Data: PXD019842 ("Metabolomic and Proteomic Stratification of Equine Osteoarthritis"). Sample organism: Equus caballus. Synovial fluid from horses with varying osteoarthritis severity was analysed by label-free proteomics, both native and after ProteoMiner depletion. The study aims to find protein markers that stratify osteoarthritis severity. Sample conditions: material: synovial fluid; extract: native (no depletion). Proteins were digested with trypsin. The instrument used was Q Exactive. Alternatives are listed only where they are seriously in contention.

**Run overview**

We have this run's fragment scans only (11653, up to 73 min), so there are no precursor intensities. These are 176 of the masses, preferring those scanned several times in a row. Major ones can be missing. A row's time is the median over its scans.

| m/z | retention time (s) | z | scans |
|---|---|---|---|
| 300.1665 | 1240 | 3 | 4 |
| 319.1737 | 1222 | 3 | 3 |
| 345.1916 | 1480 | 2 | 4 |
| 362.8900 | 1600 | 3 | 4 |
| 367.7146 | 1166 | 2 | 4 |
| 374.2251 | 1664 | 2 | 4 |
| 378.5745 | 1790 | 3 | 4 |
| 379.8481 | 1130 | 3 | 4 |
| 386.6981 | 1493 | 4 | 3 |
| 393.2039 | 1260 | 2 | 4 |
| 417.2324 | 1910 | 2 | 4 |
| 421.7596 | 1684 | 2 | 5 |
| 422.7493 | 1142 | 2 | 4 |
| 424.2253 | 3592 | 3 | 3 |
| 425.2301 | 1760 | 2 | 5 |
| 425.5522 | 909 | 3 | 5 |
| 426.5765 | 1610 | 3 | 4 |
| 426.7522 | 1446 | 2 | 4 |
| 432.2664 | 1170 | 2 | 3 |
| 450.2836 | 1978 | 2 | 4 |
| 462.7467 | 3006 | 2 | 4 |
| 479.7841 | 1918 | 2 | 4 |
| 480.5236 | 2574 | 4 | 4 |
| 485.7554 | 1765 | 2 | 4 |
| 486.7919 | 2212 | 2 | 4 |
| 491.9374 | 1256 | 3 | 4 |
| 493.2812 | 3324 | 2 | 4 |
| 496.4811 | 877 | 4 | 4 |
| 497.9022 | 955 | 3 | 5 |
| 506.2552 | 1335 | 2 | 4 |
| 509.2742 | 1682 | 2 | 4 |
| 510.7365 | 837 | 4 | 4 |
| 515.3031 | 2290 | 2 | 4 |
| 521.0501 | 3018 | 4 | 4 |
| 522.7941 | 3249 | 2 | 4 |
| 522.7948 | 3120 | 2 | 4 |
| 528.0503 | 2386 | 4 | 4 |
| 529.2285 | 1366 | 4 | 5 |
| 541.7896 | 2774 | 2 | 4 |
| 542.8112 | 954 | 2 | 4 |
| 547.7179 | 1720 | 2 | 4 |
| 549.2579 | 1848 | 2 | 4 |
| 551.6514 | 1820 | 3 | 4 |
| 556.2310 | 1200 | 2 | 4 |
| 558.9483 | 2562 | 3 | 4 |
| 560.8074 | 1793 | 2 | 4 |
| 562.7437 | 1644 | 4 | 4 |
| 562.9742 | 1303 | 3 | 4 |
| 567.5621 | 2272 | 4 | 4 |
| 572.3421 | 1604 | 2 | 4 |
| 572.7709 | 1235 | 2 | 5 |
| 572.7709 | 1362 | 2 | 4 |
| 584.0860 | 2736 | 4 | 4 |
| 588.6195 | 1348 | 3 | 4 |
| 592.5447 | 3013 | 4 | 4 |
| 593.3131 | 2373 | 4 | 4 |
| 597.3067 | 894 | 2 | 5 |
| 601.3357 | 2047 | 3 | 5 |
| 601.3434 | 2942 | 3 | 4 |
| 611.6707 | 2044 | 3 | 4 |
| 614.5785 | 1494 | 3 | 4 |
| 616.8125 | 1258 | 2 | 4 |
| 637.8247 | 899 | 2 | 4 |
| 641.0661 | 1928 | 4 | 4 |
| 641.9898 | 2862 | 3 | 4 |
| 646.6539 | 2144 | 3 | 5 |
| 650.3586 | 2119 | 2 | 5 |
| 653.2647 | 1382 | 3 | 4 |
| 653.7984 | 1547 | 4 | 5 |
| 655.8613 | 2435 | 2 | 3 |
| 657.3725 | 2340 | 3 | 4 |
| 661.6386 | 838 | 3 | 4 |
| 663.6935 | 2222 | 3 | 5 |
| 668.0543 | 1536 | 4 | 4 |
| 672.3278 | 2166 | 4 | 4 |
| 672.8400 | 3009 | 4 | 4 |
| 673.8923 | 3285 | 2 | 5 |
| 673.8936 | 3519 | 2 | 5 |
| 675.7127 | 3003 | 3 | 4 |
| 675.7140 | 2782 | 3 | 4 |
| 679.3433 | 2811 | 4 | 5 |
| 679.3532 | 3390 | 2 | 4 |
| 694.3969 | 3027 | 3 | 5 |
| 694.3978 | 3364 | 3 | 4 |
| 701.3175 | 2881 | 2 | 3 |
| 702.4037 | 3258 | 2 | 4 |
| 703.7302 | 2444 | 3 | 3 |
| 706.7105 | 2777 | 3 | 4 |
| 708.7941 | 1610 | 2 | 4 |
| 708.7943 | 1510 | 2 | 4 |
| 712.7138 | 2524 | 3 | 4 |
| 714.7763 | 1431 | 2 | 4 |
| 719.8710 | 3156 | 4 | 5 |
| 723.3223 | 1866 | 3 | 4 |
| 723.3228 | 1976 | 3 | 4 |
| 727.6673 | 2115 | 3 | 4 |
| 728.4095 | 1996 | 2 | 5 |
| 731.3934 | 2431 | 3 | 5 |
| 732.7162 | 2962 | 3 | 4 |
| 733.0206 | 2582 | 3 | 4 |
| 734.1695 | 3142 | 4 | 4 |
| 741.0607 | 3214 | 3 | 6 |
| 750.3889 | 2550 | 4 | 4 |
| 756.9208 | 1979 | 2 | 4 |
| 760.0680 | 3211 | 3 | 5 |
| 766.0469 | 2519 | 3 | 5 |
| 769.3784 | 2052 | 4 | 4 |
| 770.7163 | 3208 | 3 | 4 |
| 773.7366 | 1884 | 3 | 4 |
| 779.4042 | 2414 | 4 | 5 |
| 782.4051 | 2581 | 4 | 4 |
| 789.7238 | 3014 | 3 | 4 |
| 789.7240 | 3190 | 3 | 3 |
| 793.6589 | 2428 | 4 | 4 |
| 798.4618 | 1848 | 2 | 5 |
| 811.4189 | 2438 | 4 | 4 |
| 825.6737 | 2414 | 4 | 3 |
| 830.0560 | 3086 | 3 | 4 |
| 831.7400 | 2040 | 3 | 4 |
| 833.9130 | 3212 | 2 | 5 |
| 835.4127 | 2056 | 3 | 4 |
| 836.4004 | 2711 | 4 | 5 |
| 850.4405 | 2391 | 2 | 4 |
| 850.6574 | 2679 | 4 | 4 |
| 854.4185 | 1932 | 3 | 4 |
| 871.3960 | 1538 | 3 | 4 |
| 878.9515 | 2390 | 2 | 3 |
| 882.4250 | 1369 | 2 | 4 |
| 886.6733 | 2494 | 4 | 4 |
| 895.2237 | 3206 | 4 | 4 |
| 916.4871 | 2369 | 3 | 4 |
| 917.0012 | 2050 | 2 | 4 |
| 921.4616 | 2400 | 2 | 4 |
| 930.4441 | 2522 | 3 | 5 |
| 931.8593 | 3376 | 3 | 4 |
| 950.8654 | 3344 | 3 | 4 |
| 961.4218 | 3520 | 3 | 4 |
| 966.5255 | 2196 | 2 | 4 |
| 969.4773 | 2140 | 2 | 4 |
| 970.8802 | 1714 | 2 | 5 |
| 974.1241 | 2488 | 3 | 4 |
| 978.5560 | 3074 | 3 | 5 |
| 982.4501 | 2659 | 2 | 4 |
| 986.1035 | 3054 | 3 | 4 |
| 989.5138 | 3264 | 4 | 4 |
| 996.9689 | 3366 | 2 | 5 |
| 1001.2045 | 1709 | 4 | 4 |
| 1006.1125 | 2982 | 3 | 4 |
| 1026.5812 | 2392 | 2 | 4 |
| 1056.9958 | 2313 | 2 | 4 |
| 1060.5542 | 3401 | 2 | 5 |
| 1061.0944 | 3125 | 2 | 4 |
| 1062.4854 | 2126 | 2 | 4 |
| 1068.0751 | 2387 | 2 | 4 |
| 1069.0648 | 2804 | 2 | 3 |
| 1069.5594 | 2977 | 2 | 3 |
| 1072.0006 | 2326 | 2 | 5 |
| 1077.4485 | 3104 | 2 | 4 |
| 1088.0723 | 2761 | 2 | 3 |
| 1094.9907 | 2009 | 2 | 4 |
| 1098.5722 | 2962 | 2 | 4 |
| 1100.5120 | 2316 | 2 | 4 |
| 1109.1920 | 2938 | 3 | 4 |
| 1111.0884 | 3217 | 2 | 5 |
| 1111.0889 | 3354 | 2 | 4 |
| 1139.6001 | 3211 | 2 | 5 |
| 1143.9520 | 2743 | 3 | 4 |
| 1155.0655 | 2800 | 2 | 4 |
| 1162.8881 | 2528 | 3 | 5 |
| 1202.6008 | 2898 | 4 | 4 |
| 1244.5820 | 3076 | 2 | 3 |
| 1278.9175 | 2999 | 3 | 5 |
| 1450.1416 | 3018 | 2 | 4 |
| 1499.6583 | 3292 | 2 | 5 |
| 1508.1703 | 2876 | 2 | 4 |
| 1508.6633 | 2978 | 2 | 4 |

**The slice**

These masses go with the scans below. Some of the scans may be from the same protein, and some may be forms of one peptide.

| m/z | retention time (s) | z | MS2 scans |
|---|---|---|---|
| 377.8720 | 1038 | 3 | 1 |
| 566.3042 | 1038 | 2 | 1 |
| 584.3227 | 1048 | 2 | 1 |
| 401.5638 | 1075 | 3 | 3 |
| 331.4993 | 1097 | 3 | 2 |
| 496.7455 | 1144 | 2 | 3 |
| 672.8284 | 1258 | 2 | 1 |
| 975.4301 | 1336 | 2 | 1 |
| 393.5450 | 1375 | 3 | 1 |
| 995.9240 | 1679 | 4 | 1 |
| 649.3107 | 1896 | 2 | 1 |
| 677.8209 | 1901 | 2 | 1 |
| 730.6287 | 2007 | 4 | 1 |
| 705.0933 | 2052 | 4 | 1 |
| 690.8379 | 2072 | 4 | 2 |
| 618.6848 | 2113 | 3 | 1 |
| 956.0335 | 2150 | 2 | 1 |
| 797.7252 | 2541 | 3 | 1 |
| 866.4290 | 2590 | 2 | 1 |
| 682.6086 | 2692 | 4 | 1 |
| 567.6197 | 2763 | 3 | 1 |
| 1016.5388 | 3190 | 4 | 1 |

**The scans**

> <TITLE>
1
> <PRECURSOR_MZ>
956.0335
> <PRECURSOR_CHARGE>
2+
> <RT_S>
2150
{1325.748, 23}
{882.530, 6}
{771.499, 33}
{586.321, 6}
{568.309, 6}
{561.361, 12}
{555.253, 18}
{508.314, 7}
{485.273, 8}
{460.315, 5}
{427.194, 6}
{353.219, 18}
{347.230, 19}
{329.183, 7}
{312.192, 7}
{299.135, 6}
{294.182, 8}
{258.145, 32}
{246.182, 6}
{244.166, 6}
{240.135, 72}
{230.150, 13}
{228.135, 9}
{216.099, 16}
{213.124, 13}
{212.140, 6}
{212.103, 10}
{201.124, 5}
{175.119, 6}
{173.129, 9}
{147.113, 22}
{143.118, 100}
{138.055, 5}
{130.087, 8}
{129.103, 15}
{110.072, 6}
Best match: (cam)-LSINTPNSQQPLTITVK, probability 70%
Annotation:
| m/z | ion |
|---|---|
| 129.10 | y1-18 |
| 130.09 | y1-17 |
| 143.12 | a1 |
| 147.11 | y1 |
| 173.13 | int SI-28 |
| 201.12 | int SI |
| 212.10 | int PN |
| 216.10 | int NT |
| 228.14 | int IN |
| 230.15 | a2 |
| 240.14 | b2-18 |
| 246.18 | y2 |
| 258.15 | b2 |
| 294.18 | int PLT-18 |
| 299.14 | int PNS |
| 312.19 | int PLT |
| 329.18 | int INT |
| 347.23 | y3 |
| 353.22 | b3-18 |
| 427.19 | int NTPN |
| 460.32 | y4 |
| 485.27 | b4 |
| 555.25 | int PNSQQ |
| 561.36 | y5 |
| 568.31 | b5-18 |
| 586.32 | b5 |
| 771.50 | y7 |
| 882.53 | y8-17 |
| 1325.75 | y12 |

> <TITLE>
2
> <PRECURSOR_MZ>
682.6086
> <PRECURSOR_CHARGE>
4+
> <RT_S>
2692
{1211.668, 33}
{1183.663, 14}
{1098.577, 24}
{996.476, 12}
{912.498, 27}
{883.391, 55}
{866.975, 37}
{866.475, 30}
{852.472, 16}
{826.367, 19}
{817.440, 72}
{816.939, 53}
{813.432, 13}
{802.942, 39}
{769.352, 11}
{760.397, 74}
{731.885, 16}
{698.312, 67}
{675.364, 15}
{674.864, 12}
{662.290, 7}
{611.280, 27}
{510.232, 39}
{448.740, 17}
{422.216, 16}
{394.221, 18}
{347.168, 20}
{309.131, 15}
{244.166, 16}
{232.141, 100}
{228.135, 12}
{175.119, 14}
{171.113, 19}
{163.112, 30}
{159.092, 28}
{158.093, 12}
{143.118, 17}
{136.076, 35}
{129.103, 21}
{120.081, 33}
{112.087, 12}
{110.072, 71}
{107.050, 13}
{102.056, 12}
Best match: ESRLPVMVWIHGGGLVLGGASTYDGR, probability 99%
Annotation:
| m/z | ion |
|---|---|
| 102.06 | a1 |
| 110.07 | imm. H |
| 112.09 | imm. R-17 |
| 136.08 | imm. Y |
| 143.12 | int GL-28 |
| 158.09 | y1-17 |
| 159.09 | imm. W |
| 171.11 | int GL |
| 175.12 | y1 |
| 228.14 | int GGL |
| 232.14 | y2 |
| 309.13 | int HGGG |
| 347.17 | y3 |
| 510.23 | y4 |
| 611.28 | y5 |
| 674.86 | b11^2 |
| 675.36 | b11^2 isotope |
| 698.31 | y6 |
| 731.89 | b13^2 |
| 760.40 | b14^2 |
| 769.35 | y7 |
| 813.43 | b7 |
| 816.94 | b15^2 |
| 817.44 | b15^2 isotope |
| 826.37 | y8 |
| 866.48 | b16^2 |
| 866.98 | b16^2 isotope |
| 883.39 | y9 |
| 912.50 | b8 |
| 996.48 | y10 |
| 1098.58 | b9 |
| 1183.66 | a10 |
| 1211.67 | b10 |

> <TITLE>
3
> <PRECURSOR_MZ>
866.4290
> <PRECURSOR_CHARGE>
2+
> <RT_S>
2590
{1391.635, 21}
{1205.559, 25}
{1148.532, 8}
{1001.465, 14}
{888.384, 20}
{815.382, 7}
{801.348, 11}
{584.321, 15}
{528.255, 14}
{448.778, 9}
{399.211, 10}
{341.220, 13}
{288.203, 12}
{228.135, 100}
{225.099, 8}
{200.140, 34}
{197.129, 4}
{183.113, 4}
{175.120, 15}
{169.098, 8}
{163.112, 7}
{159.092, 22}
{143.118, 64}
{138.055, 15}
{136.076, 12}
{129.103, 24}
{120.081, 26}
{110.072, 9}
Best match: (cam)-LGIWGFLSTGDEHSR, probability 75%
Annotation:
| m/z | ion |
|---|---|
| 110.07 | imm. H |
| 120.08 | imm. F |
| 143.12 | a1 |
| 159.09 | imm. W |
| 175.12 | y1 |
| 200.14 | a2 |
| 225.10 | int HS |
| 228.14 | b2 |
| 341.22 | b3 |
| 399.21 | y3 |
| 528.26 | y4 |
| 584.32 | b5 |
| 801.35 | y7 |
| 888.38 | y8 |
| 1001.47 | y9 |
| 1148.53 | y10 |
| 1205.56 | y11 |
| 1391.64 | y12 |

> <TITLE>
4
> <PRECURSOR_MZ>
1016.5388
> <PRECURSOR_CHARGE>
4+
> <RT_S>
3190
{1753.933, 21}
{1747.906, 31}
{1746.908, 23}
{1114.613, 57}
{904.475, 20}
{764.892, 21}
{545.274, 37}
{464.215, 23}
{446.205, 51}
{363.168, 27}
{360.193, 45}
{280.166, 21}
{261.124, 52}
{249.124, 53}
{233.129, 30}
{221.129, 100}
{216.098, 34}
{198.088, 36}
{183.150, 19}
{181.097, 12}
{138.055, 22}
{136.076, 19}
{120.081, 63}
Best match: TFNTVPYVVGLNKHEFGWILPTVMGFPLSEGKLDQK selected as M+1, probability 55%
Annotation:
| m/z | ion |
|---|---|
| 120.08 | imm. F |
| 136.08 | imm. Y |
| 198.09 | int NT-18 |
| 216.10 | int NT |
| 221.13 | a2 |
| 233.13 | int PY-28 |
| 249.12 | b2 |
| 261.12 | int PY |
| 360.19 | int VPY |
| 363.17 | b3 |
| 446.21 | b4-18 |
| 464.22 | b4 |
| 545.27 | b5-18 |
| 904.48 | y8 |
| 1114.61 | y10 |
| 1746.91 | y16 |
| 1747.91 | y16 isotope |

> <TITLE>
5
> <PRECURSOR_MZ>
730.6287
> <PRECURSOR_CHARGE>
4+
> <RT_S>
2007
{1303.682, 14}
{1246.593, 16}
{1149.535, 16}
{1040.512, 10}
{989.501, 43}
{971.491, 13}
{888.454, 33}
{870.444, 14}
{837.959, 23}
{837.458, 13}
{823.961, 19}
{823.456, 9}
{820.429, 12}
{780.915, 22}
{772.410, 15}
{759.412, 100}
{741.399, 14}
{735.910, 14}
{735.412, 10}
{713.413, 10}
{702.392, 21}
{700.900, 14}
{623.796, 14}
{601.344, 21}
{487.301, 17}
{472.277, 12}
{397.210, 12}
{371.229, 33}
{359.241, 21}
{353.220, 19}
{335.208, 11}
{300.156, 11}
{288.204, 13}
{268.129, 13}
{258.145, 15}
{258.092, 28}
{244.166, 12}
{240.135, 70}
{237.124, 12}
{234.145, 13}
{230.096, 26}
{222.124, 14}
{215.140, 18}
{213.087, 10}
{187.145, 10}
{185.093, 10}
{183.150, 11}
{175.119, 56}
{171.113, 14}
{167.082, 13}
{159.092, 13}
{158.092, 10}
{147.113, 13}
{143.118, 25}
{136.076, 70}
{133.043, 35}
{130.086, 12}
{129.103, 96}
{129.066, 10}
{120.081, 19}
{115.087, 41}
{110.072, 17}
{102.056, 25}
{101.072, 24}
Best match: EKLTYGQTLRPIC(cam)LPC(cam)TEGTNQALR, probability 99%
Annotation:
| m/z | ion |
|---|---|
| 101.07 | imm. Q |
| 102.06 | a1 |
| 133.04 | imm. C(cam) |
| 136.08 | imm. Y |
| 158.09 | y1-17 |
| 175.12 | y1 |
| 187.15 | int LT-28 |
| 215.14 | int LT |
| 230.10 | int PC(cam)-28 |
| 240.14 | b2-18 |
| 258.09 | int PC(cam) |
| 258.15 | b2 |
| 288.20 | y2 |
| 353.22 | b3-18 |
| 359.24 | y3 |
| 371.23 | b3 |
| 472.28 | b4 |
| 487.30 | y4 |
| 601.34 | y5 |
| 623.80 | y11^2 |
| 700.90 | b12^2 |
| 702.39 | y6 |
| 741.40 | y7-18 |
| 759.41 | y7 |
| 780.92 | b13^2 |
| 820.43 | b7 |
| 837.46 | b14^2 |
| 837.96 | b14^2 isotope |
| 870.44 | y8-18 |
| 888.45 | y8 |
| 971.49 | y9-18 |
| 989.50 | y9 |
| 1149.54 | y10 |
| 1246.59 | y11 |

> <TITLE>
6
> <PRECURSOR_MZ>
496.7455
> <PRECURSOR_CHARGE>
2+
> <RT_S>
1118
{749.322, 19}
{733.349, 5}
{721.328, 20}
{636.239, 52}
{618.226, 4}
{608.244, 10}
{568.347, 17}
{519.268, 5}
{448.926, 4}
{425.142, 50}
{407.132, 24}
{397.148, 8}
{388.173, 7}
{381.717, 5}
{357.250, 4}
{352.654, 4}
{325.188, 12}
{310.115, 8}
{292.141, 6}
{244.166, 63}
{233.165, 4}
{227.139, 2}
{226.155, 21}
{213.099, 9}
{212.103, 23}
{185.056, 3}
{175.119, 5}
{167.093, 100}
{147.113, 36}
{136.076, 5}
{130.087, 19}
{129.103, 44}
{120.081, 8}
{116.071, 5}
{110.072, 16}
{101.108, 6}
Best match: DGHDGLPGPK, probability 90%
Annotation:
| m/z | ion |
|---|---|
| 101.11 | imm. K |
| 110.07 | imm. H |
| 129.10 | y1-18 |
| 130.09 | y1-17 |
| 147.11 | y1 |
| 226.16 | y2-18 |
| 227.14 | y2-17 |
| 244.17 | y2 |
| 310.12 | b3 |
| 325.19 | int GLPG |
| 397.15 | a4 |
| 407.13 | b4-18 |
| 425.14 | b4 |
| 568.35 | y6 |
| 721.33 | a8 |
| 749.32 | b8 |

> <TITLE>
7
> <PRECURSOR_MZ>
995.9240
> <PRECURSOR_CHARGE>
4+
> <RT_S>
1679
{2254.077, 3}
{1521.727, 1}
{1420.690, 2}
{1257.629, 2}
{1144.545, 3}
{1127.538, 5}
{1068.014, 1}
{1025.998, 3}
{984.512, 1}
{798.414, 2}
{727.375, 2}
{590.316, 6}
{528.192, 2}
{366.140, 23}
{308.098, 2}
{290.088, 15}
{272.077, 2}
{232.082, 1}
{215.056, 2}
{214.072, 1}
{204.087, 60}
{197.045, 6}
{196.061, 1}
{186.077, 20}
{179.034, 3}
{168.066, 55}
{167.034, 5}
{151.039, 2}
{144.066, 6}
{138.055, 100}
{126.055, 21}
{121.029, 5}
Best match: SSLN(HexNAc4Hex5NeuGc1)QTYIC(cam)SVAHPASSTK, probability 90%
Annotation:
| m/z | ion |
|---|---|
| 138.06 | HexNAc fragment |
| 144.07 | HexNAc fragment |
| 168.07 | HexNAc-2H2O |
| 186.08 | HexNAc-H2O |
| 204.09 | HexNAc |
| 290.09 | NeuGc-H2O |
| 308.10 | NeuGc |
| 366.14 | HexHexNAc |
| 528.19 | Hex2HexNAc |
| 590.32 | y6 |
| 727.38 | y7 |
| 798.41 | y8 |
| 984.51 | y10 |
| 1026.00 | Y0^2 |
| 1127.54 | Y1^2 |
| 1144.55 | y11 |
| 1257.63 | y12 |
| 1420.69 | y13 |
| 1521.73 | y14 |
| 2254.08 | Y1 |

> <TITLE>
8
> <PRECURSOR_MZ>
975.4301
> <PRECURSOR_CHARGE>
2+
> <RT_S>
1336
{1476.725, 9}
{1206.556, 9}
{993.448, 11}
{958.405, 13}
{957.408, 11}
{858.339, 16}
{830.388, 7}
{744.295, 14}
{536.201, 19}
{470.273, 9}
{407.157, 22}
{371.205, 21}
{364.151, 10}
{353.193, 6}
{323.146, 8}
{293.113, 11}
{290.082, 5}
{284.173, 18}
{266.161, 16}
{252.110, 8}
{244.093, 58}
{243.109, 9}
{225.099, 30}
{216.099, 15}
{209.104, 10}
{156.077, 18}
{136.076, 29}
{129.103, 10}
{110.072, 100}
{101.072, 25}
Best match: (cam)-ADYEAHNVYAC(cam)EVSHK, probability 75%
Annotation:
| m/z | ion |
|---|---|
| 101.07 | a1 |
| 110.07 | imm. H |
| 129.10 | y1-18 |
| 136.08 | imm. Y |
| 209.10 | int AH |
| 216.10 | a2 |
| 225.10 | int SH |
| 244.09 | b2 |
| 252.11 | int HN |
| 266.16 | y2-18 |
| 284.17 | y2 |
| 290.08 | int C(cam)E |
| 293.11 | int YE |
| 323.15 | int AHN |
| 353.19 | y3-18 |
| 364.15 | int YEA |
| 371.21 | y3 |
| 407.16 | b3 |
| 470.27 | y4 |
| 536.20 | b4 |
| 744.30 | b6 |
| 830.39 | y7 |
| 858.34 | b7 |
| 957.41 | b8 |
| 958.41 | b8 isotope |
| 993.45 | y8 |
| 1206.56 | y10 |

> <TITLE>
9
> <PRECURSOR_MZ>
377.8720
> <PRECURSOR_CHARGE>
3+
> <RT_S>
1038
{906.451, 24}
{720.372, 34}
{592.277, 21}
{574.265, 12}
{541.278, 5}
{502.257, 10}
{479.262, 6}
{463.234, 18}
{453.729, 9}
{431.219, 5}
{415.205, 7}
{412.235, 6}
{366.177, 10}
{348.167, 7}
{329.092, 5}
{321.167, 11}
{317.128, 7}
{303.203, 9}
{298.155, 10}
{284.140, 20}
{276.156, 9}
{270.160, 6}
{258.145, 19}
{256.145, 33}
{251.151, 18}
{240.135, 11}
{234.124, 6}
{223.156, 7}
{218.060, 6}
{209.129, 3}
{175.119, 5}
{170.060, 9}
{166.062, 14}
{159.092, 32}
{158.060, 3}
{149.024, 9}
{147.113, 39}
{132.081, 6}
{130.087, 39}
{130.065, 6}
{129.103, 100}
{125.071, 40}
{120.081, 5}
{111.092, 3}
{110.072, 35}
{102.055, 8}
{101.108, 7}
Best match: KPWKEC(cam)GVK, probability 99%
Annotation:
| m/z | ion |
|---|---|
| 101.11 | a1 |
| 102.06 | imm. E |
| 129.10 | y1-18 |
| 130.09 | y1-17 |
| 147.11 | y1 |
| 159.09 | imm. W |
| 209.13 | b2-17 |
| 303.20 | y3 |
| 317.13 | int C(cam)GV |
| 412.24 | b3 |
| 415.21 | b6^2 |
| 453.73 | y7^2 |
| 463.23 | y4 |
| 502.26 | y8^2 |
| 541.28 | int PWKE |
| 574.27 | y5-18 |
| 592.28 | y5 |
| 720.37 | y6 |
| 906.45 | y7 |

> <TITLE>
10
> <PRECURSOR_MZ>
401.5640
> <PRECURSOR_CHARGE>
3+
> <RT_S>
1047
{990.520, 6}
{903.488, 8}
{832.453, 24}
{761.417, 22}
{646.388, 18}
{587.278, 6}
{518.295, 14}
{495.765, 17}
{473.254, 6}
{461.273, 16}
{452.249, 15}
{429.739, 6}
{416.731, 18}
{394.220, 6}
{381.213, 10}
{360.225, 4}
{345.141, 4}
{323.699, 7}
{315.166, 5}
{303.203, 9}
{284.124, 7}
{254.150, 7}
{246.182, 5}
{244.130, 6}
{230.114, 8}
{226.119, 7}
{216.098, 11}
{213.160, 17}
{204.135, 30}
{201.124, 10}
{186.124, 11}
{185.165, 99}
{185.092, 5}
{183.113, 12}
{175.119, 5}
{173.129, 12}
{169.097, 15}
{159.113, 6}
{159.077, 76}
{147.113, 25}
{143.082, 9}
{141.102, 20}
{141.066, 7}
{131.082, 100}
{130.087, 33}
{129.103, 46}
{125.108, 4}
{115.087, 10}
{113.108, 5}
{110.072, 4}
Best match: VLSAADK(cam)TNVK, probability 70%
Annotation:
| m/z | ion |
|---|---|
| 115.09 | int AA-28 |
| 129.10 | y1-18 |
| 130.09 | y1-17 |
| 131.08 | int SA-28 |
| 141.07 | int SA-18 |
| 143.08 | int AA |
| 147.11 | y1 |
| 159.08 | int SA |
| 173.13 | int LS-28 |
| 183.11 | int LS-18 |
| 185.17 | a2 |
| 201.12 | int LS |
| 213.16 | b2 |
| 216.10 | int TN |
| 230.11 | int SAA |
| 246.18 | y2 |
| 315.17 | int TNV |
| 323.70 | y5^2 |
| 345.14 | int SAAD |
| 360.23 | y3 |
| 381.21 | y6^2 |
| 416.73 | y7^2 |
| 452.25 | y8^2 |
| 461.27 | y4 |
| 495.77 | y9^2 |
| 646.39 | y5 |
| 761.42 | y6 |
| 832.45 | y7 |
| 903.49 | y8 |
| 990.52 | y9 |

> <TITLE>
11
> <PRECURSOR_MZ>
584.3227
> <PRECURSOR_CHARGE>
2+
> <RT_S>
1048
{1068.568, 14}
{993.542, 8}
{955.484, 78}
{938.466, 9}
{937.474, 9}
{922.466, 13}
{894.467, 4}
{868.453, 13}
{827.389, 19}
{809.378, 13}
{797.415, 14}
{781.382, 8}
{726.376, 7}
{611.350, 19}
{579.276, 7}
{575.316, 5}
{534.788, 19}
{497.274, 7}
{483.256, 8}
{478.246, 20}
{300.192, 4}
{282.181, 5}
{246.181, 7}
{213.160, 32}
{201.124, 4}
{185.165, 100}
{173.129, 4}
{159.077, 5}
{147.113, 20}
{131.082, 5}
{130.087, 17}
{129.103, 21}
Best match: VLSAADKTNVK with a sodium ion in place of a proton (+21.982 Da); the site is not settled, probability 90%
Annotation:
| m/z | ion |
|---|---|
| 129.10 | y1-18 |
| 130.09 | y1-17 |
| 131.08 | int SA-28 |
| 147.11 | y1 |
| 159.08 | int SA |
| 173.13 | int LS-28 |
| 185.17 | a2 |
| 201.12 | int LS |
| 213.16 | b2 |
| 246.18 | y2 |
| 282.18 | b3-18 |
| 300.19 | b3 |
| 478.25 | y9^2 |
| 534.79 | y10^2 |
| 575.32 | prec-18^2 |
| 579.28 | b6 |
| 726.38 | y6 |
| 797.42 | y7 |
| 868.45 | y8 |
| 894.47 | a9 |
| 922.47 | b9 |
| 937.47 | y9-18 |
| 938.47 | y9-17 |
| 955.48 | y9 |
| 1068.57 | y10 |

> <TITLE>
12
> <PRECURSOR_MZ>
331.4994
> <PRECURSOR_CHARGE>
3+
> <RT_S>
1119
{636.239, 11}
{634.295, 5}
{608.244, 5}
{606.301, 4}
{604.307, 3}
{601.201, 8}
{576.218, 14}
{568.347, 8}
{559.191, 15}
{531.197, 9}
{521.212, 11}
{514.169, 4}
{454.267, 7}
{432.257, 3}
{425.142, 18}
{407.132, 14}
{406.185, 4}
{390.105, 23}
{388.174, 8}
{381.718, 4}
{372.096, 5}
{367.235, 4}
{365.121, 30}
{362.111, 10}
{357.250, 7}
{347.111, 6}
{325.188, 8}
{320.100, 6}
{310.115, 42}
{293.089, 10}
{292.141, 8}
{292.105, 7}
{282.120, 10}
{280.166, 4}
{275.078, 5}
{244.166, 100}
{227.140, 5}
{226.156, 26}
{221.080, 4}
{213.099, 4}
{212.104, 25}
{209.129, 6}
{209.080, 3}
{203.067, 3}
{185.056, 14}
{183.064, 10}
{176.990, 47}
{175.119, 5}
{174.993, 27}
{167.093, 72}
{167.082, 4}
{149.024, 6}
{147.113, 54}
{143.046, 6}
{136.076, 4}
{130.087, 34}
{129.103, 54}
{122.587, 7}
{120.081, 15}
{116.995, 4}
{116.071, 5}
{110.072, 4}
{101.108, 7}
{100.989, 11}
The same neutral mass as scan 6, in a different charge state and at about the same time. The peaks in common include that scan's b3, b4, y1, y2 and y6.
Best match: DGHDGLPGPK, probability 90%
Annotation:
| m/z | ion |
|---|---|
| 101.11 | imm. K |
| 110.07 | imm. H |
| 122.59 | y2^2 |
| 129.10 | y1-18 |
| 130.09 | y1-17 |
| 147.11 | y1 |
| 226.16 | y2-18 |
| 227.14 | y2-17 |
| 244.17 | y2 |
| 282.12 | a3 |
| 292.11 | b3-18 |
| 310.12 | b3 |
| 325.19 | int GLPG |
| 407.13 | b4-18 |
| 425.14 | b4 |
| 568.35 | y6 |

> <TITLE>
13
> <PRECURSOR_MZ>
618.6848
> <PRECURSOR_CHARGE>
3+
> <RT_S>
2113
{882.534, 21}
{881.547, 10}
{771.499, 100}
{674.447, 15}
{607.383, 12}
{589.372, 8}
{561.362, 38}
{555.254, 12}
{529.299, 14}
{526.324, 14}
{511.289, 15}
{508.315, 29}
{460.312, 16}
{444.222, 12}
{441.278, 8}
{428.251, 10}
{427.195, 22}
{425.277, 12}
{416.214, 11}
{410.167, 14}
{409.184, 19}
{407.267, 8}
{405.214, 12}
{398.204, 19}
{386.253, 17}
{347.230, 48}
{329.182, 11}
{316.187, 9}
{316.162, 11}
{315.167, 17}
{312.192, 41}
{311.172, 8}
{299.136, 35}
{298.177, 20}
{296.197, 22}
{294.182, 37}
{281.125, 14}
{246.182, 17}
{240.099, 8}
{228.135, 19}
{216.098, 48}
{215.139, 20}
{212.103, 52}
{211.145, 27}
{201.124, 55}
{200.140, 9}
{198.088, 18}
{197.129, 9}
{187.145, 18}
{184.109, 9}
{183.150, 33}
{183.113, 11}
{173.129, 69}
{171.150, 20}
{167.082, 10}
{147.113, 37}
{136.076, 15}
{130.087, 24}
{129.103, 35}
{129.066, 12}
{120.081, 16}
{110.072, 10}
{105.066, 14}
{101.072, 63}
Best match: LSINTPNSQQPLTITVK, probability 99%
Annotation:
| m/z | ion |
|---|---|
| 101.07 | imm. Q |
| 129.10 | y1-18 |
| 130.09 | y1-17 |
| 147.11 | y1 |
| 173.13 | a2 |
| 183.11 | b2-18 |
| 201.12 | b2 |
| 246.18 | y2 |
| 281.13 | int PNS-18 |
| 294.18 | int PLT-18 |
| 296.20 | b3-18 |
| 298.18 | int TIT-18 |
| 299.14 | int PNS |
| 311.17 | int INT-18 |
| 312.19 | int PLT |
| 315.17 | int SIN |
| 316.19 | int TIT |
| 329.18 | int INT |
| 347.23 | y3 |
| 386.25 | y7^2 |
| 416.21 | int SINT |
| 425.28 | int PLTI |
| 427.20 | int NTPN |
| 428.25 | b4 |
| 441.28 | y8-18^2 |
| 460.31 | y4 |
| 511.29 | b5-18 |
| 526.32 | int PLTIT |
| 529.30 | b5 |
| 555.25 | int PNSQQ |
| 561.36 | y5 |
| 674.45 | y6 |
| 771.50 | y7 |
| 881.55 | y8-18 |
| 882.53 | y8-17 |

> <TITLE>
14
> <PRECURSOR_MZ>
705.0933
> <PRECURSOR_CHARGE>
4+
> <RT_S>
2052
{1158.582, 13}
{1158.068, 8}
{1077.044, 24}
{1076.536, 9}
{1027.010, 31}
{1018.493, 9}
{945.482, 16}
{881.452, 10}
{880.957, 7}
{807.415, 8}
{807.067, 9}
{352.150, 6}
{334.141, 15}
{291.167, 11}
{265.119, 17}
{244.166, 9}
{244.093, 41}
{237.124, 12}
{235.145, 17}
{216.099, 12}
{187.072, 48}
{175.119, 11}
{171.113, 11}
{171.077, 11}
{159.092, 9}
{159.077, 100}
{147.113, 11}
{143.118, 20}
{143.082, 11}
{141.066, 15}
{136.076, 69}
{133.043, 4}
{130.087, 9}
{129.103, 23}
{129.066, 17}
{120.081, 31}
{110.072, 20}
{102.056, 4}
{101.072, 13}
Best match: DAGASTYVYEFQH(cam)RPSFSSVMRPK, probability 30%; alternatively DAGASTYVYEFQHRPSFSSVM(cam)RPK, probability 5%
These differ only in where the modification sits.
Annotation for the first candidate:
| m/z | ion |
|---|---|
| 101.07 | imm. Q |
| 102.06 | imm. E |
| 110.07 | imm. H |
| 120.08 | imm. F |
| 129.07 | int AG |
| 129.10 | y1-18 |
| 130.09 | y1-17 |
| 136.08 | imm. Y |
| 147.11 | y1 |
| 159.08 | a2 |
| 187.07 | b2 |
| 216.10 | a3 |
| 237.12 | int TY-28 |
| 244.09 | b3 |
| 244.17 | y2 |
| 265.12 | int TY |
| 334.14 | int STY-18 |
| 352.15 | int STY |
| 807.42 | y13^2 |
| 880.96 | y14^2 |
| 881.45 | y14^2 isotope |
| 945.48 | y15^2 |
| 1018.49 | y16-17^2 |
| 1027.01 | y16^2 |
| 1076.54 | y17^2 |
| 1158.07 | y18^2 |

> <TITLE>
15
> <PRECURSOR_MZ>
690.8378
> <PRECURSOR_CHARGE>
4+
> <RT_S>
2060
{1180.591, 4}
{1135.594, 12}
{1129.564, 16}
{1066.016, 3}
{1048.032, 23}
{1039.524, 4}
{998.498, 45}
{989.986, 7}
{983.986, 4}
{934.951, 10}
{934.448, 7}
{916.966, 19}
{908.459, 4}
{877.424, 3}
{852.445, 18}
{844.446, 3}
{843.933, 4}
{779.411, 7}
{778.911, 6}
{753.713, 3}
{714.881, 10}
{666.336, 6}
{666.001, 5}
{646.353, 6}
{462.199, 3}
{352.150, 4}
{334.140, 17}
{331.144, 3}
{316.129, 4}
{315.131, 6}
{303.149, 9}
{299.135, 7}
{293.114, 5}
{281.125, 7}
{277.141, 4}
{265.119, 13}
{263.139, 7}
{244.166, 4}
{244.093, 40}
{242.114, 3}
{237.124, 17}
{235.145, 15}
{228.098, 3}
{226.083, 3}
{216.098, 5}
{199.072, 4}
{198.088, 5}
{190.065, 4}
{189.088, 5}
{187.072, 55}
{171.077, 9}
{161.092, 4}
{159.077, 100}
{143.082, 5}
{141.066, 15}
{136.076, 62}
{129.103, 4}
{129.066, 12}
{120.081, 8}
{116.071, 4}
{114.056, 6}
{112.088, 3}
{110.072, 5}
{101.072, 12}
Best match: DAGASTYVYEFQHRPSFSSVMRPK, probability 99%
Annotation:
| m/z | ion |
|---|---|
| 101.07 | imm. Q |
| 110.07 | imm. H |
| 112.09 | imm. R-17 |
| 120.08 | imm. F |
| 129.07 | int AG |
| 129.10 | y1-18 |
| 136.08 | imm. Y |
| 159.08 | a2 |
| 161.09 | int ST-28 |
| 171.08 | int ST-18 |
| 187.07 | b2 |
| 189.09 | int ST |
| 216.10 | a3 |
| 226.08 | b3-18 |
| 235.15 | int YV-28 |
| 237.12 | int TY-28 |
| 244.09 | b3 |
| 244.17 | y2 |
| 263.14 | int YV |
| 265.12 | int TY |
| 293.11 | int YE |
| 315.13 | b4 |
| 334.14 | int STY-18 |
| 352.15 | int STY |
| 646.35 | y11^2 |
| 666.00 | y16^3 |
| 666.34 | y16^3 isotope |
| 714.88 | y12^2 |
| 778.91 | y13^2 |
| 779.41 | y13^2 isotope |
| 843.93 | y14-17^2 |
| 852.45 | y14^2 |
| 908.46 | y15-17^2 |
| 916.97 | y15^2 |
| 989.99 | y16-17^2 |
| 998.50 | y16^2 |
| 1039.52 | y17-17^2 |
| 1048.03 | y17^2 |
| 1129.56 | y18^2 |
| 1135.59 | y10 |

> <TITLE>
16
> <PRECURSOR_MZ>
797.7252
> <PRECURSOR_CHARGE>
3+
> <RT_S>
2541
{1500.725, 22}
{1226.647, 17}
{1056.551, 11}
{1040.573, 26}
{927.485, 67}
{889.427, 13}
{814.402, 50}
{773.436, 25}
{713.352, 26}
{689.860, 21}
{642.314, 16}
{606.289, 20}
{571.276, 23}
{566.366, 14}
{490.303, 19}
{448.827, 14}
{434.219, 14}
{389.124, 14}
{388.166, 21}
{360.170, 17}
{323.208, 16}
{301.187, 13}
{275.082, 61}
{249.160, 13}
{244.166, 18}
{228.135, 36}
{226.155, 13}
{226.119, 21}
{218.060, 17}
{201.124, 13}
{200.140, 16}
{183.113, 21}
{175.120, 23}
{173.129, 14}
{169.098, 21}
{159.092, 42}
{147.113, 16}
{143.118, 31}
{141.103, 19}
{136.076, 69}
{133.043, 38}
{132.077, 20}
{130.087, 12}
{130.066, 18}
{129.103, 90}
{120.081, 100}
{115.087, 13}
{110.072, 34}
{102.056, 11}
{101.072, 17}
Best match: INC(cam)GGIYIGGC(cam)WILTAAHC(cam)VR, probability 99%
Annotation:
| m/z | ion |
|---|---|
| 110.07 | imm. H |
| 133.04 | imm. C(cam) |
| 136.08 | imm. Y |
| 159.09 | imm. W |
| 175.12 | y1 |
| 200.14 | a2 |
| 228.14 | b2 |
| 275.08 | int C(cam)GG |
| 360.17 | a3 |
| 388.17 | b3 |
| 389.12 | int NC(cam)GG |
| 434.22 | y3 |
| 571.28 | y4 |
| 642.31 | y5 |
| 713.35 | y6 |
| 814.40 | y7 |
| 927.49 | y8 |
| 1040.57 | y9 |
| 1226.65 | y10 |
| 1500.73 | y13 |

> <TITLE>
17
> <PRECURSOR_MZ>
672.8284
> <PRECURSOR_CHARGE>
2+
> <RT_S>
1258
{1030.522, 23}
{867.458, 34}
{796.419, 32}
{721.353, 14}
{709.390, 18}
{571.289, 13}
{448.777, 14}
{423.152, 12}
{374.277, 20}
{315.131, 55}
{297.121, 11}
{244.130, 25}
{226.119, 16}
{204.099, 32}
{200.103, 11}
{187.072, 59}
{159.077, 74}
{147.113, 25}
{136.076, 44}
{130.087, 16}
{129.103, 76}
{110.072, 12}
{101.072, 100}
Best match: DAQYASGYDKVK, probability 99%
Annotation:
| m/z | ion |
|---|---|
| 101.07 | imm. Q |
| 129.10 | y1-18 |
| 130.09 | y1-17 |
| 136.08 | imm. Y |
| 147.11 | y1 |
| 159.08 | a2 |
| 187.07 | b2 |
| 200.10 | int AQ |
| 244.13 | int DK |
| 297.12 | b3-18 |
| 315.13 | b3 |
| 374.28 | y3 |
| 423.15 | int SGYD |
| 709.39 | y6 |
| 796.42 | y7 |
| 867.46 | y8 |
| 1030.52 | y9 |

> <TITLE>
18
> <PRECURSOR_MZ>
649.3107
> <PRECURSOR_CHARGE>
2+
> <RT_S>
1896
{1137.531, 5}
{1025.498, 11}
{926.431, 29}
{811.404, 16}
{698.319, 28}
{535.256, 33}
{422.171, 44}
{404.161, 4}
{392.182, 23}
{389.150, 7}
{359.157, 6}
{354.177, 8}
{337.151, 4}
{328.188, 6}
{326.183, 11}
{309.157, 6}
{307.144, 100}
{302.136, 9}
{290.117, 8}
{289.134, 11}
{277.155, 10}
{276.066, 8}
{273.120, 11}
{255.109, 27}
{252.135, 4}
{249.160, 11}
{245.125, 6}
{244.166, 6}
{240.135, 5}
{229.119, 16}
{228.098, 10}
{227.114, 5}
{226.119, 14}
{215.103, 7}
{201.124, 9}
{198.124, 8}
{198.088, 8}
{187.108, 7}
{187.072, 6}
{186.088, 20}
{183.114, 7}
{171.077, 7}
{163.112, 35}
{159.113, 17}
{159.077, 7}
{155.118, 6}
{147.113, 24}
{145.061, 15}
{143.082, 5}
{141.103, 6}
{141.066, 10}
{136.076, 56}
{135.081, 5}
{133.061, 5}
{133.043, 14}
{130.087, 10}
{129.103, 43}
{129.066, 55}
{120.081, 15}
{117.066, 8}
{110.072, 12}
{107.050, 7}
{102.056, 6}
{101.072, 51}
Best match: GAGSVDLYLDC(cam)K, probability 99%
Annotation:
| m/z | ion |
|---|---|
| 101.07 | a2 |
| 117.07 | int GS-28 |
| 129.07 | b2 |
| 129.10 | y1-18 |
| 130.09 | y1-17 |
| 133.04 | imm. C(cam) |
| 136.08 | imm. Y |
| 145.06 | int GS |
| 147.11 | y1 |
| 159.11 | int SV-28 |
| 186.09 | b3 |
| 187.11 | int SV |
| 201.12 | int DL-28 |
| 215.10 | int VD |
| 229.12 | int DL |
| 245.13 | a4 |
| 249.16 | int LY-28 |
| 255.11 | b4-18 |
| 273.12 | b4 |
| 276.07 | int DC(cam) |
| 277.16 | int LY |
| 289.13 | y2-18 |
| 290.12 | y2-17 |
| 302.14 | int SVD |
| 307.14 | y2 |
| 328.19 | int VDL |
| 354.18 | b5-18 |
| 359.16 | int GSVD |
| 389.15 | int LDC(cam) |
| 392.18 | int DLY |
| 404.16 | y3-18 |
| 422.17 | y3 |
| 535.26 | y4 |
| 698.32 | y5 |
| 811.40 | y6 |
| 926.43 | y7 |
| 1025.50 | y8 |

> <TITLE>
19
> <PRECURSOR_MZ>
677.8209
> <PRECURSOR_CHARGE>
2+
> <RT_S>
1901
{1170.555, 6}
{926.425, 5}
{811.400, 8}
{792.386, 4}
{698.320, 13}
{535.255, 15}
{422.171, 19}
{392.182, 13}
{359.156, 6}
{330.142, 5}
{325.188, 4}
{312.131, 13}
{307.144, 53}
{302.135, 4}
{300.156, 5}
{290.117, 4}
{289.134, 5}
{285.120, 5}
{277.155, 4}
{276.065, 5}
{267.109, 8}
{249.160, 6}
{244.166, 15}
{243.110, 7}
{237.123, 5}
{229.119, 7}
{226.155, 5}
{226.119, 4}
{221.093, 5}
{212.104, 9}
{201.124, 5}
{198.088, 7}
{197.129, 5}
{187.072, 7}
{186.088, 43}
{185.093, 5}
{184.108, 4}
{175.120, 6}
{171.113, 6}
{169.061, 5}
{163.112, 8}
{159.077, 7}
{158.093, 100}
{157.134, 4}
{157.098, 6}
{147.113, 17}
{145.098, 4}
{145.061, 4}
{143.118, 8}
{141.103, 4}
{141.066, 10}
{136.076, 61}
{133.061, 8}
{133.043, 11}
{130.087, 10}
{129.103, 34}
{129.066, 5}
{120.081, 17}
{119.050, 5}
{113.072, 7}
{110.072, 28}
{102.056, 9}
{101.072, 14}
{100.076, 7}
Compared with scan 18, the neutral mass is about 57.02 Da heavier. Recurring here: that scan's y1, y2, y3, y4, y5, y6 and y7. Moved by the same mass: scan 18's b2 to 186.09, b3 to 243.11, b4 to 330.14.
Best match: (cam)-GAGSVDLYLDC(cam)K, probability 70%
Annotation:
| m/z | ion |
|---|---|
| 101.07 | int AG-28 |
| 129.07 | int AG |
| 129.10 | y1-18 |
| 130.09 | y1-17 |
| 133.04 | imm. C(cam) |
| 136.08 | imm. Y |
| 145.06 | int GS |
| 147.11 | y1 |
| 158.09 | a2 |
| 186.09 | b2 |
| 201.12 | int DL-28 |
| 229.12 | int DL |
| 243.11 | b3 |
| 249.16 | int LY-28 |
| 276.07 | int DC(cam) |
| 277.16 | int LY |
| 289.13 | y2-18 |
| 290.12 | y2-17 |
| 302.14 | int SVD |
| 307.14 | y2 |
| 312.13 | b4-18 |
| 330.14 | b4 |
| 359.16 | int GSVD |
| 392.18 | int DLY |
| 422.17 | y3 |
| 535.26 | y4 |
| 698.32 | y5 |
| 811.40 | y6 |
| 926.43 | y7 |

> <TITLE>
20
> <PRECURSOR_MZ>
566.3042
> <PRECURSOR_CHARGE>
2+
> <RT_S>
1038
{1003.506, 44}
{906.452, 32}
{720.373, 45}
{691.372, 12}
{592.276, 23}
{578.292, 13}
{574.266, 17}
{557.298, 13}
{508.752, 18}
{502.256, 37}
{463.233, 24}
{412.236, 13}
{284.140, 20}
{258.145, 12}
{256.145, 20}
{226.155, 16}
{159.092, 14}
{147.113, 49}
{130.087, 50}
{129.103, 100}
Same neutral mass as scan 9, in a different charge state and at about the same time. The peaks in common include that scan's b3, y1, y4, y5, y6, y7 and y8^2.
Best match: KPWKEC(cam)GVK, probability 99%
Annotation:
| m/z | ion |
|---|---|
| 129.10 | y1-18 |
| 130.09 | y1-17 |
| 147.11 | y1 |
| 159.09 | imm. W |
| 226.16 | b2 |
| 256.15 | int PW-28 |
| 258.15 | int KE |
| 284.14 | int PW |
| 412.24 | b3 |
| 463.23 | y4 |
| 502.26 | y8^2 |
| 557.30 | prec-18^2 |
| 574.27 | y5-18 |
| 592.28 | y5 |
| 720.37 | y6 |
| 906.45 | y7 |
| 1003.51 | y8 |

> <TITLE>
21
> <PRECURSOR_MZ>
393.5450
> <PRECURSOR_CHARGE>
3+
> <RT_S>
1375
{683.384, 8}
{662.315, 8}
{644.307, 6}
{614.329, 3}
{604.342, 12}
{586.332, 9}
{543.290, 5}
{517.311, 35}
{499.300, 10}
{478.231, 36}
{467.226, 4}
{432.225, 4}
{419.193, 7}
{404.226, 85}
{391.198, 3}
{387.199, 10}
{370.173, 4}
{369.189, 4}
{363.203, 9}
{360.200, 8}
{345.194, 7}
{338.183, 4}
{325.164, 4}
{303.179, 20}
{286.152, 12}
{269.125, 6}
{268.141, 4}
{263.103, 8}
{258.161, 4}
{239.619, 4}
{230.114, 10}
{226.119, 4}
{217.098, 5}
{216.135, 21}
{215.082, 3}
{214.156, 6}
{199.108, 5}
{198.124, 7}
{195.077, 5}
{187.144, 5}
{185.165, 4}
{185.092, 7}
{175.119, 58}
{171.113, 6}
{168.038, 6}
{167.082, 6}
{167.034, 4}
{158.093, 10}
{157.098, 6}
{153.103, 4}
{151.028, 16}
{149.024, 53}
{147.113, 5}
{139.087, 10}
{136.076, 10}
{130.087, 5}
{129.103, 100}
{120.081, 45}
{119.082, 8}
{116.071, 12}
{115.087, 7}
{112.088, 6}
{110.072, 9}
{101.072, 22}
Best match: SKFDPSLTQR, probability 99%
Annotation:
| m/z | ion |
|---|---|
| 101.07 | imm. Q |
| 112.09 | imm. R-17 |
| 120.08 | imm. F |
| 157.10 | int PS-28 |
| 158.09 | y1-17 |
| 167.08 | int PS-18 |
| 175.12 | y1 |
| 185.09 | int PS |
| 198.12 | b2-18 |
| 199.11 | b2-17 |
| 216.14 | b2 |
| 230.11 | int TQ |
| 239.62 | b4^2 |
| 263.10 | int FD |
| 286.15 | y2-17 |
| 303.18 | y2 |
| 345.19 | b3-18 |
| 363.20 | b3 |
| 387.20 | y3-17 |
| 391.20 | int KFD |
| 404.23 | y3 |
| 478.23 | b4 |
| 499.30 | y4-18 |
| 517.31 | y4 |
| 586.33 | y5-18 |
| 604.34 | y5 |
| 644.31 | b6-18 |
| 662.32 | b6 |
| 683.38 | y6-18 |

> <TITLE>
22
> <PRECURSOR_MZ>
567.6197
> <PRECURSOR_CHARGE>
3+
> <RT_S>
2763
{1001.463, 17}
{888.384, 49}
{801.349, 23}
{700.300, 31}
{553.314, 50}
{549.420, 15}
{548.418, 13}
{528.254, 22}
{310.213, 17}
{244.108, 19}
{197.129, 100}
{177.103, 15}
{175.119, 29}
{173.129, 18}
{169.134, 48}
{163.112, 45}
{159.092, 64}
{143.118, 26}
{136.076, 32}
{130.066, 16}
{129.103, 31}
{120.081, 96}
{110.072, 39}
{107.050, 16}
Best match: (+26)-LGIWGFLSTGDEHSR, probability 90%
Annotation:
| m/z | ion |
|---|---|
| 110.07 | imm. H |
| 120.08 | imm. F |
| 159.09 | imm. W |
| 169.13 | a2 |
| 175.12 | y1 |
| 197.13 | b2 |
| 244.11 | int WG |
| 310.21 | b3 |
| 528.25 | y4 |
| 553.31 | b5 |
| 700.30 | y6 |
| 801.35 | y7 |
| 888.38 | y8 |
| 1001.46 | y9 |

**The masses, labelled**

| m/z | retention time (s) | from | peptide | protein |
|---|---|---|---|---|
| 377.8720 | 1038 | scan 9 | KPWKEC(cam)GVK | FETUB |
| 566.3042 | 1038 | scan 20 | KPWKEC(cam)GVK | FETUB |
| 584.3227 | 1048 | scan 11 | VLSAADKTNVK, carrying a sodium ion in place of a proton (+21.982 Da) at an undetermined site | HBA (or a close relative) |
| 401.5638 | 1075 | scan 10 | VLSAADK(cam)TNVK (uncertain) | HBA (or a close relative), if the peptide is right |
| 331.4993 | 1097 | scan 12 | DGHDGLPGPK | ADIB |
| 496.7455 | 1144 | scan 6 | DGHDGLPGPK | ADIB |
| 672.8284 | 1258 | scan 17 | DAQYASGYDKVK | CFB |
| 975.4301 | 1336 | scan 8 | (cam)-ADYEAHNVYAC(cam)EVSHK (uncertain) | Ig-like domain-containing protein (A0A3Q2LJM7), if the peptide is right |
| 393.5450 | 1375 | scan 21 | SKFDPSLTQR | SERPINF2 |
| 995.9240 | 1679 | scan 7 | SSLN(HexNAc4Hex5NeuGc1)QTYIC(cam)SVAHPASSTK | IGHM |
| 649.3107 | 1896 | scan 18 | GAGSVDLYLDC(cam)K | THBS4 |
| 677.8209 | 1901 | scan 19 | (cam)-GAGSVDLYLDC(cam)K (uncertain) | THBS4, if the peptide is right |
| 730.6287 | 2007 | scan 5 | EKLTYGQTLRPIC(cam)LPC(cam)TEGTNQALR | CFB |
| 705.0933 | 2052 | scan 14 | DAGASTYVYEFQH(cam)RPSFSSVMRPK (only a guess) | Carboxylic ester hydrolase (A0A9L0SFT5), if the peptide is right |
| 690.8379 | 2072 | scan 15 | DAGASTYVYEFQHRPSFSSVMRPK | Carboxylic ester hydrolase (A0A9L0SFT5) |
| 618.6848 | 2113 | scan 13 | LSINTPNSQQPLTITVK | Complement C3 (A0A9L0RG95) |
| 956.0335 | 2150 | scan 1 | (cam)-LSINTPNSQQPLTITVK (uncertain) | Complement C3 (A0A9L0RG95), if the peptide is right |
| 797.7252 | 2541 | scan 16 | INC(cam)GGIYIGGC(cam)WILTAAHC(cam)VR | CFI |
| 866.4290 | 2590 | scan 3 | (cam)-LGIWGFLSTGDEHSR (uncertain) | Carboxylic ester hydrolase (A0A9L0SFT5), if the peptide is right |
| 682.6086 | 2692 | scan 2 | ESRLPVMVWIHGGGLVLGGASTYDGR | Carboxylic ester hydrolase (A0A9L0SFT5) |
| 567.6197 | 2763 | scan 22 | (+26)-LGIWGFLSTGDEHSR | Carboxylic ester hydrolase (A0A9L0SFT5) |
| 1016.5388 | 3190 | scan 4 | TFNTVPYVVGLNKHEFGWILPTVMGFPLSEGKLDQK selected as M+1 (uncertain) | Carboxylic ester hydrolase (A0A9L0SFT5), if the peptide is right |

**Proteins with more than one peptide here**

- Scans 2, 15 and 22: 3 peptides of Carboxylic ester hydrolase (LOC100050685, A0A9L0SFT5). These scans cover residues 131-156, 173-187 and 425-448 of its 550 residues. Scans 3, 4 and 14 may belong here too.
- Scans 5 and 17: 2 peptides of Complement factor B (CFB, A0A3Q2IDD2). These scans cover residues 584-608 and 663-674 of its 768 residues.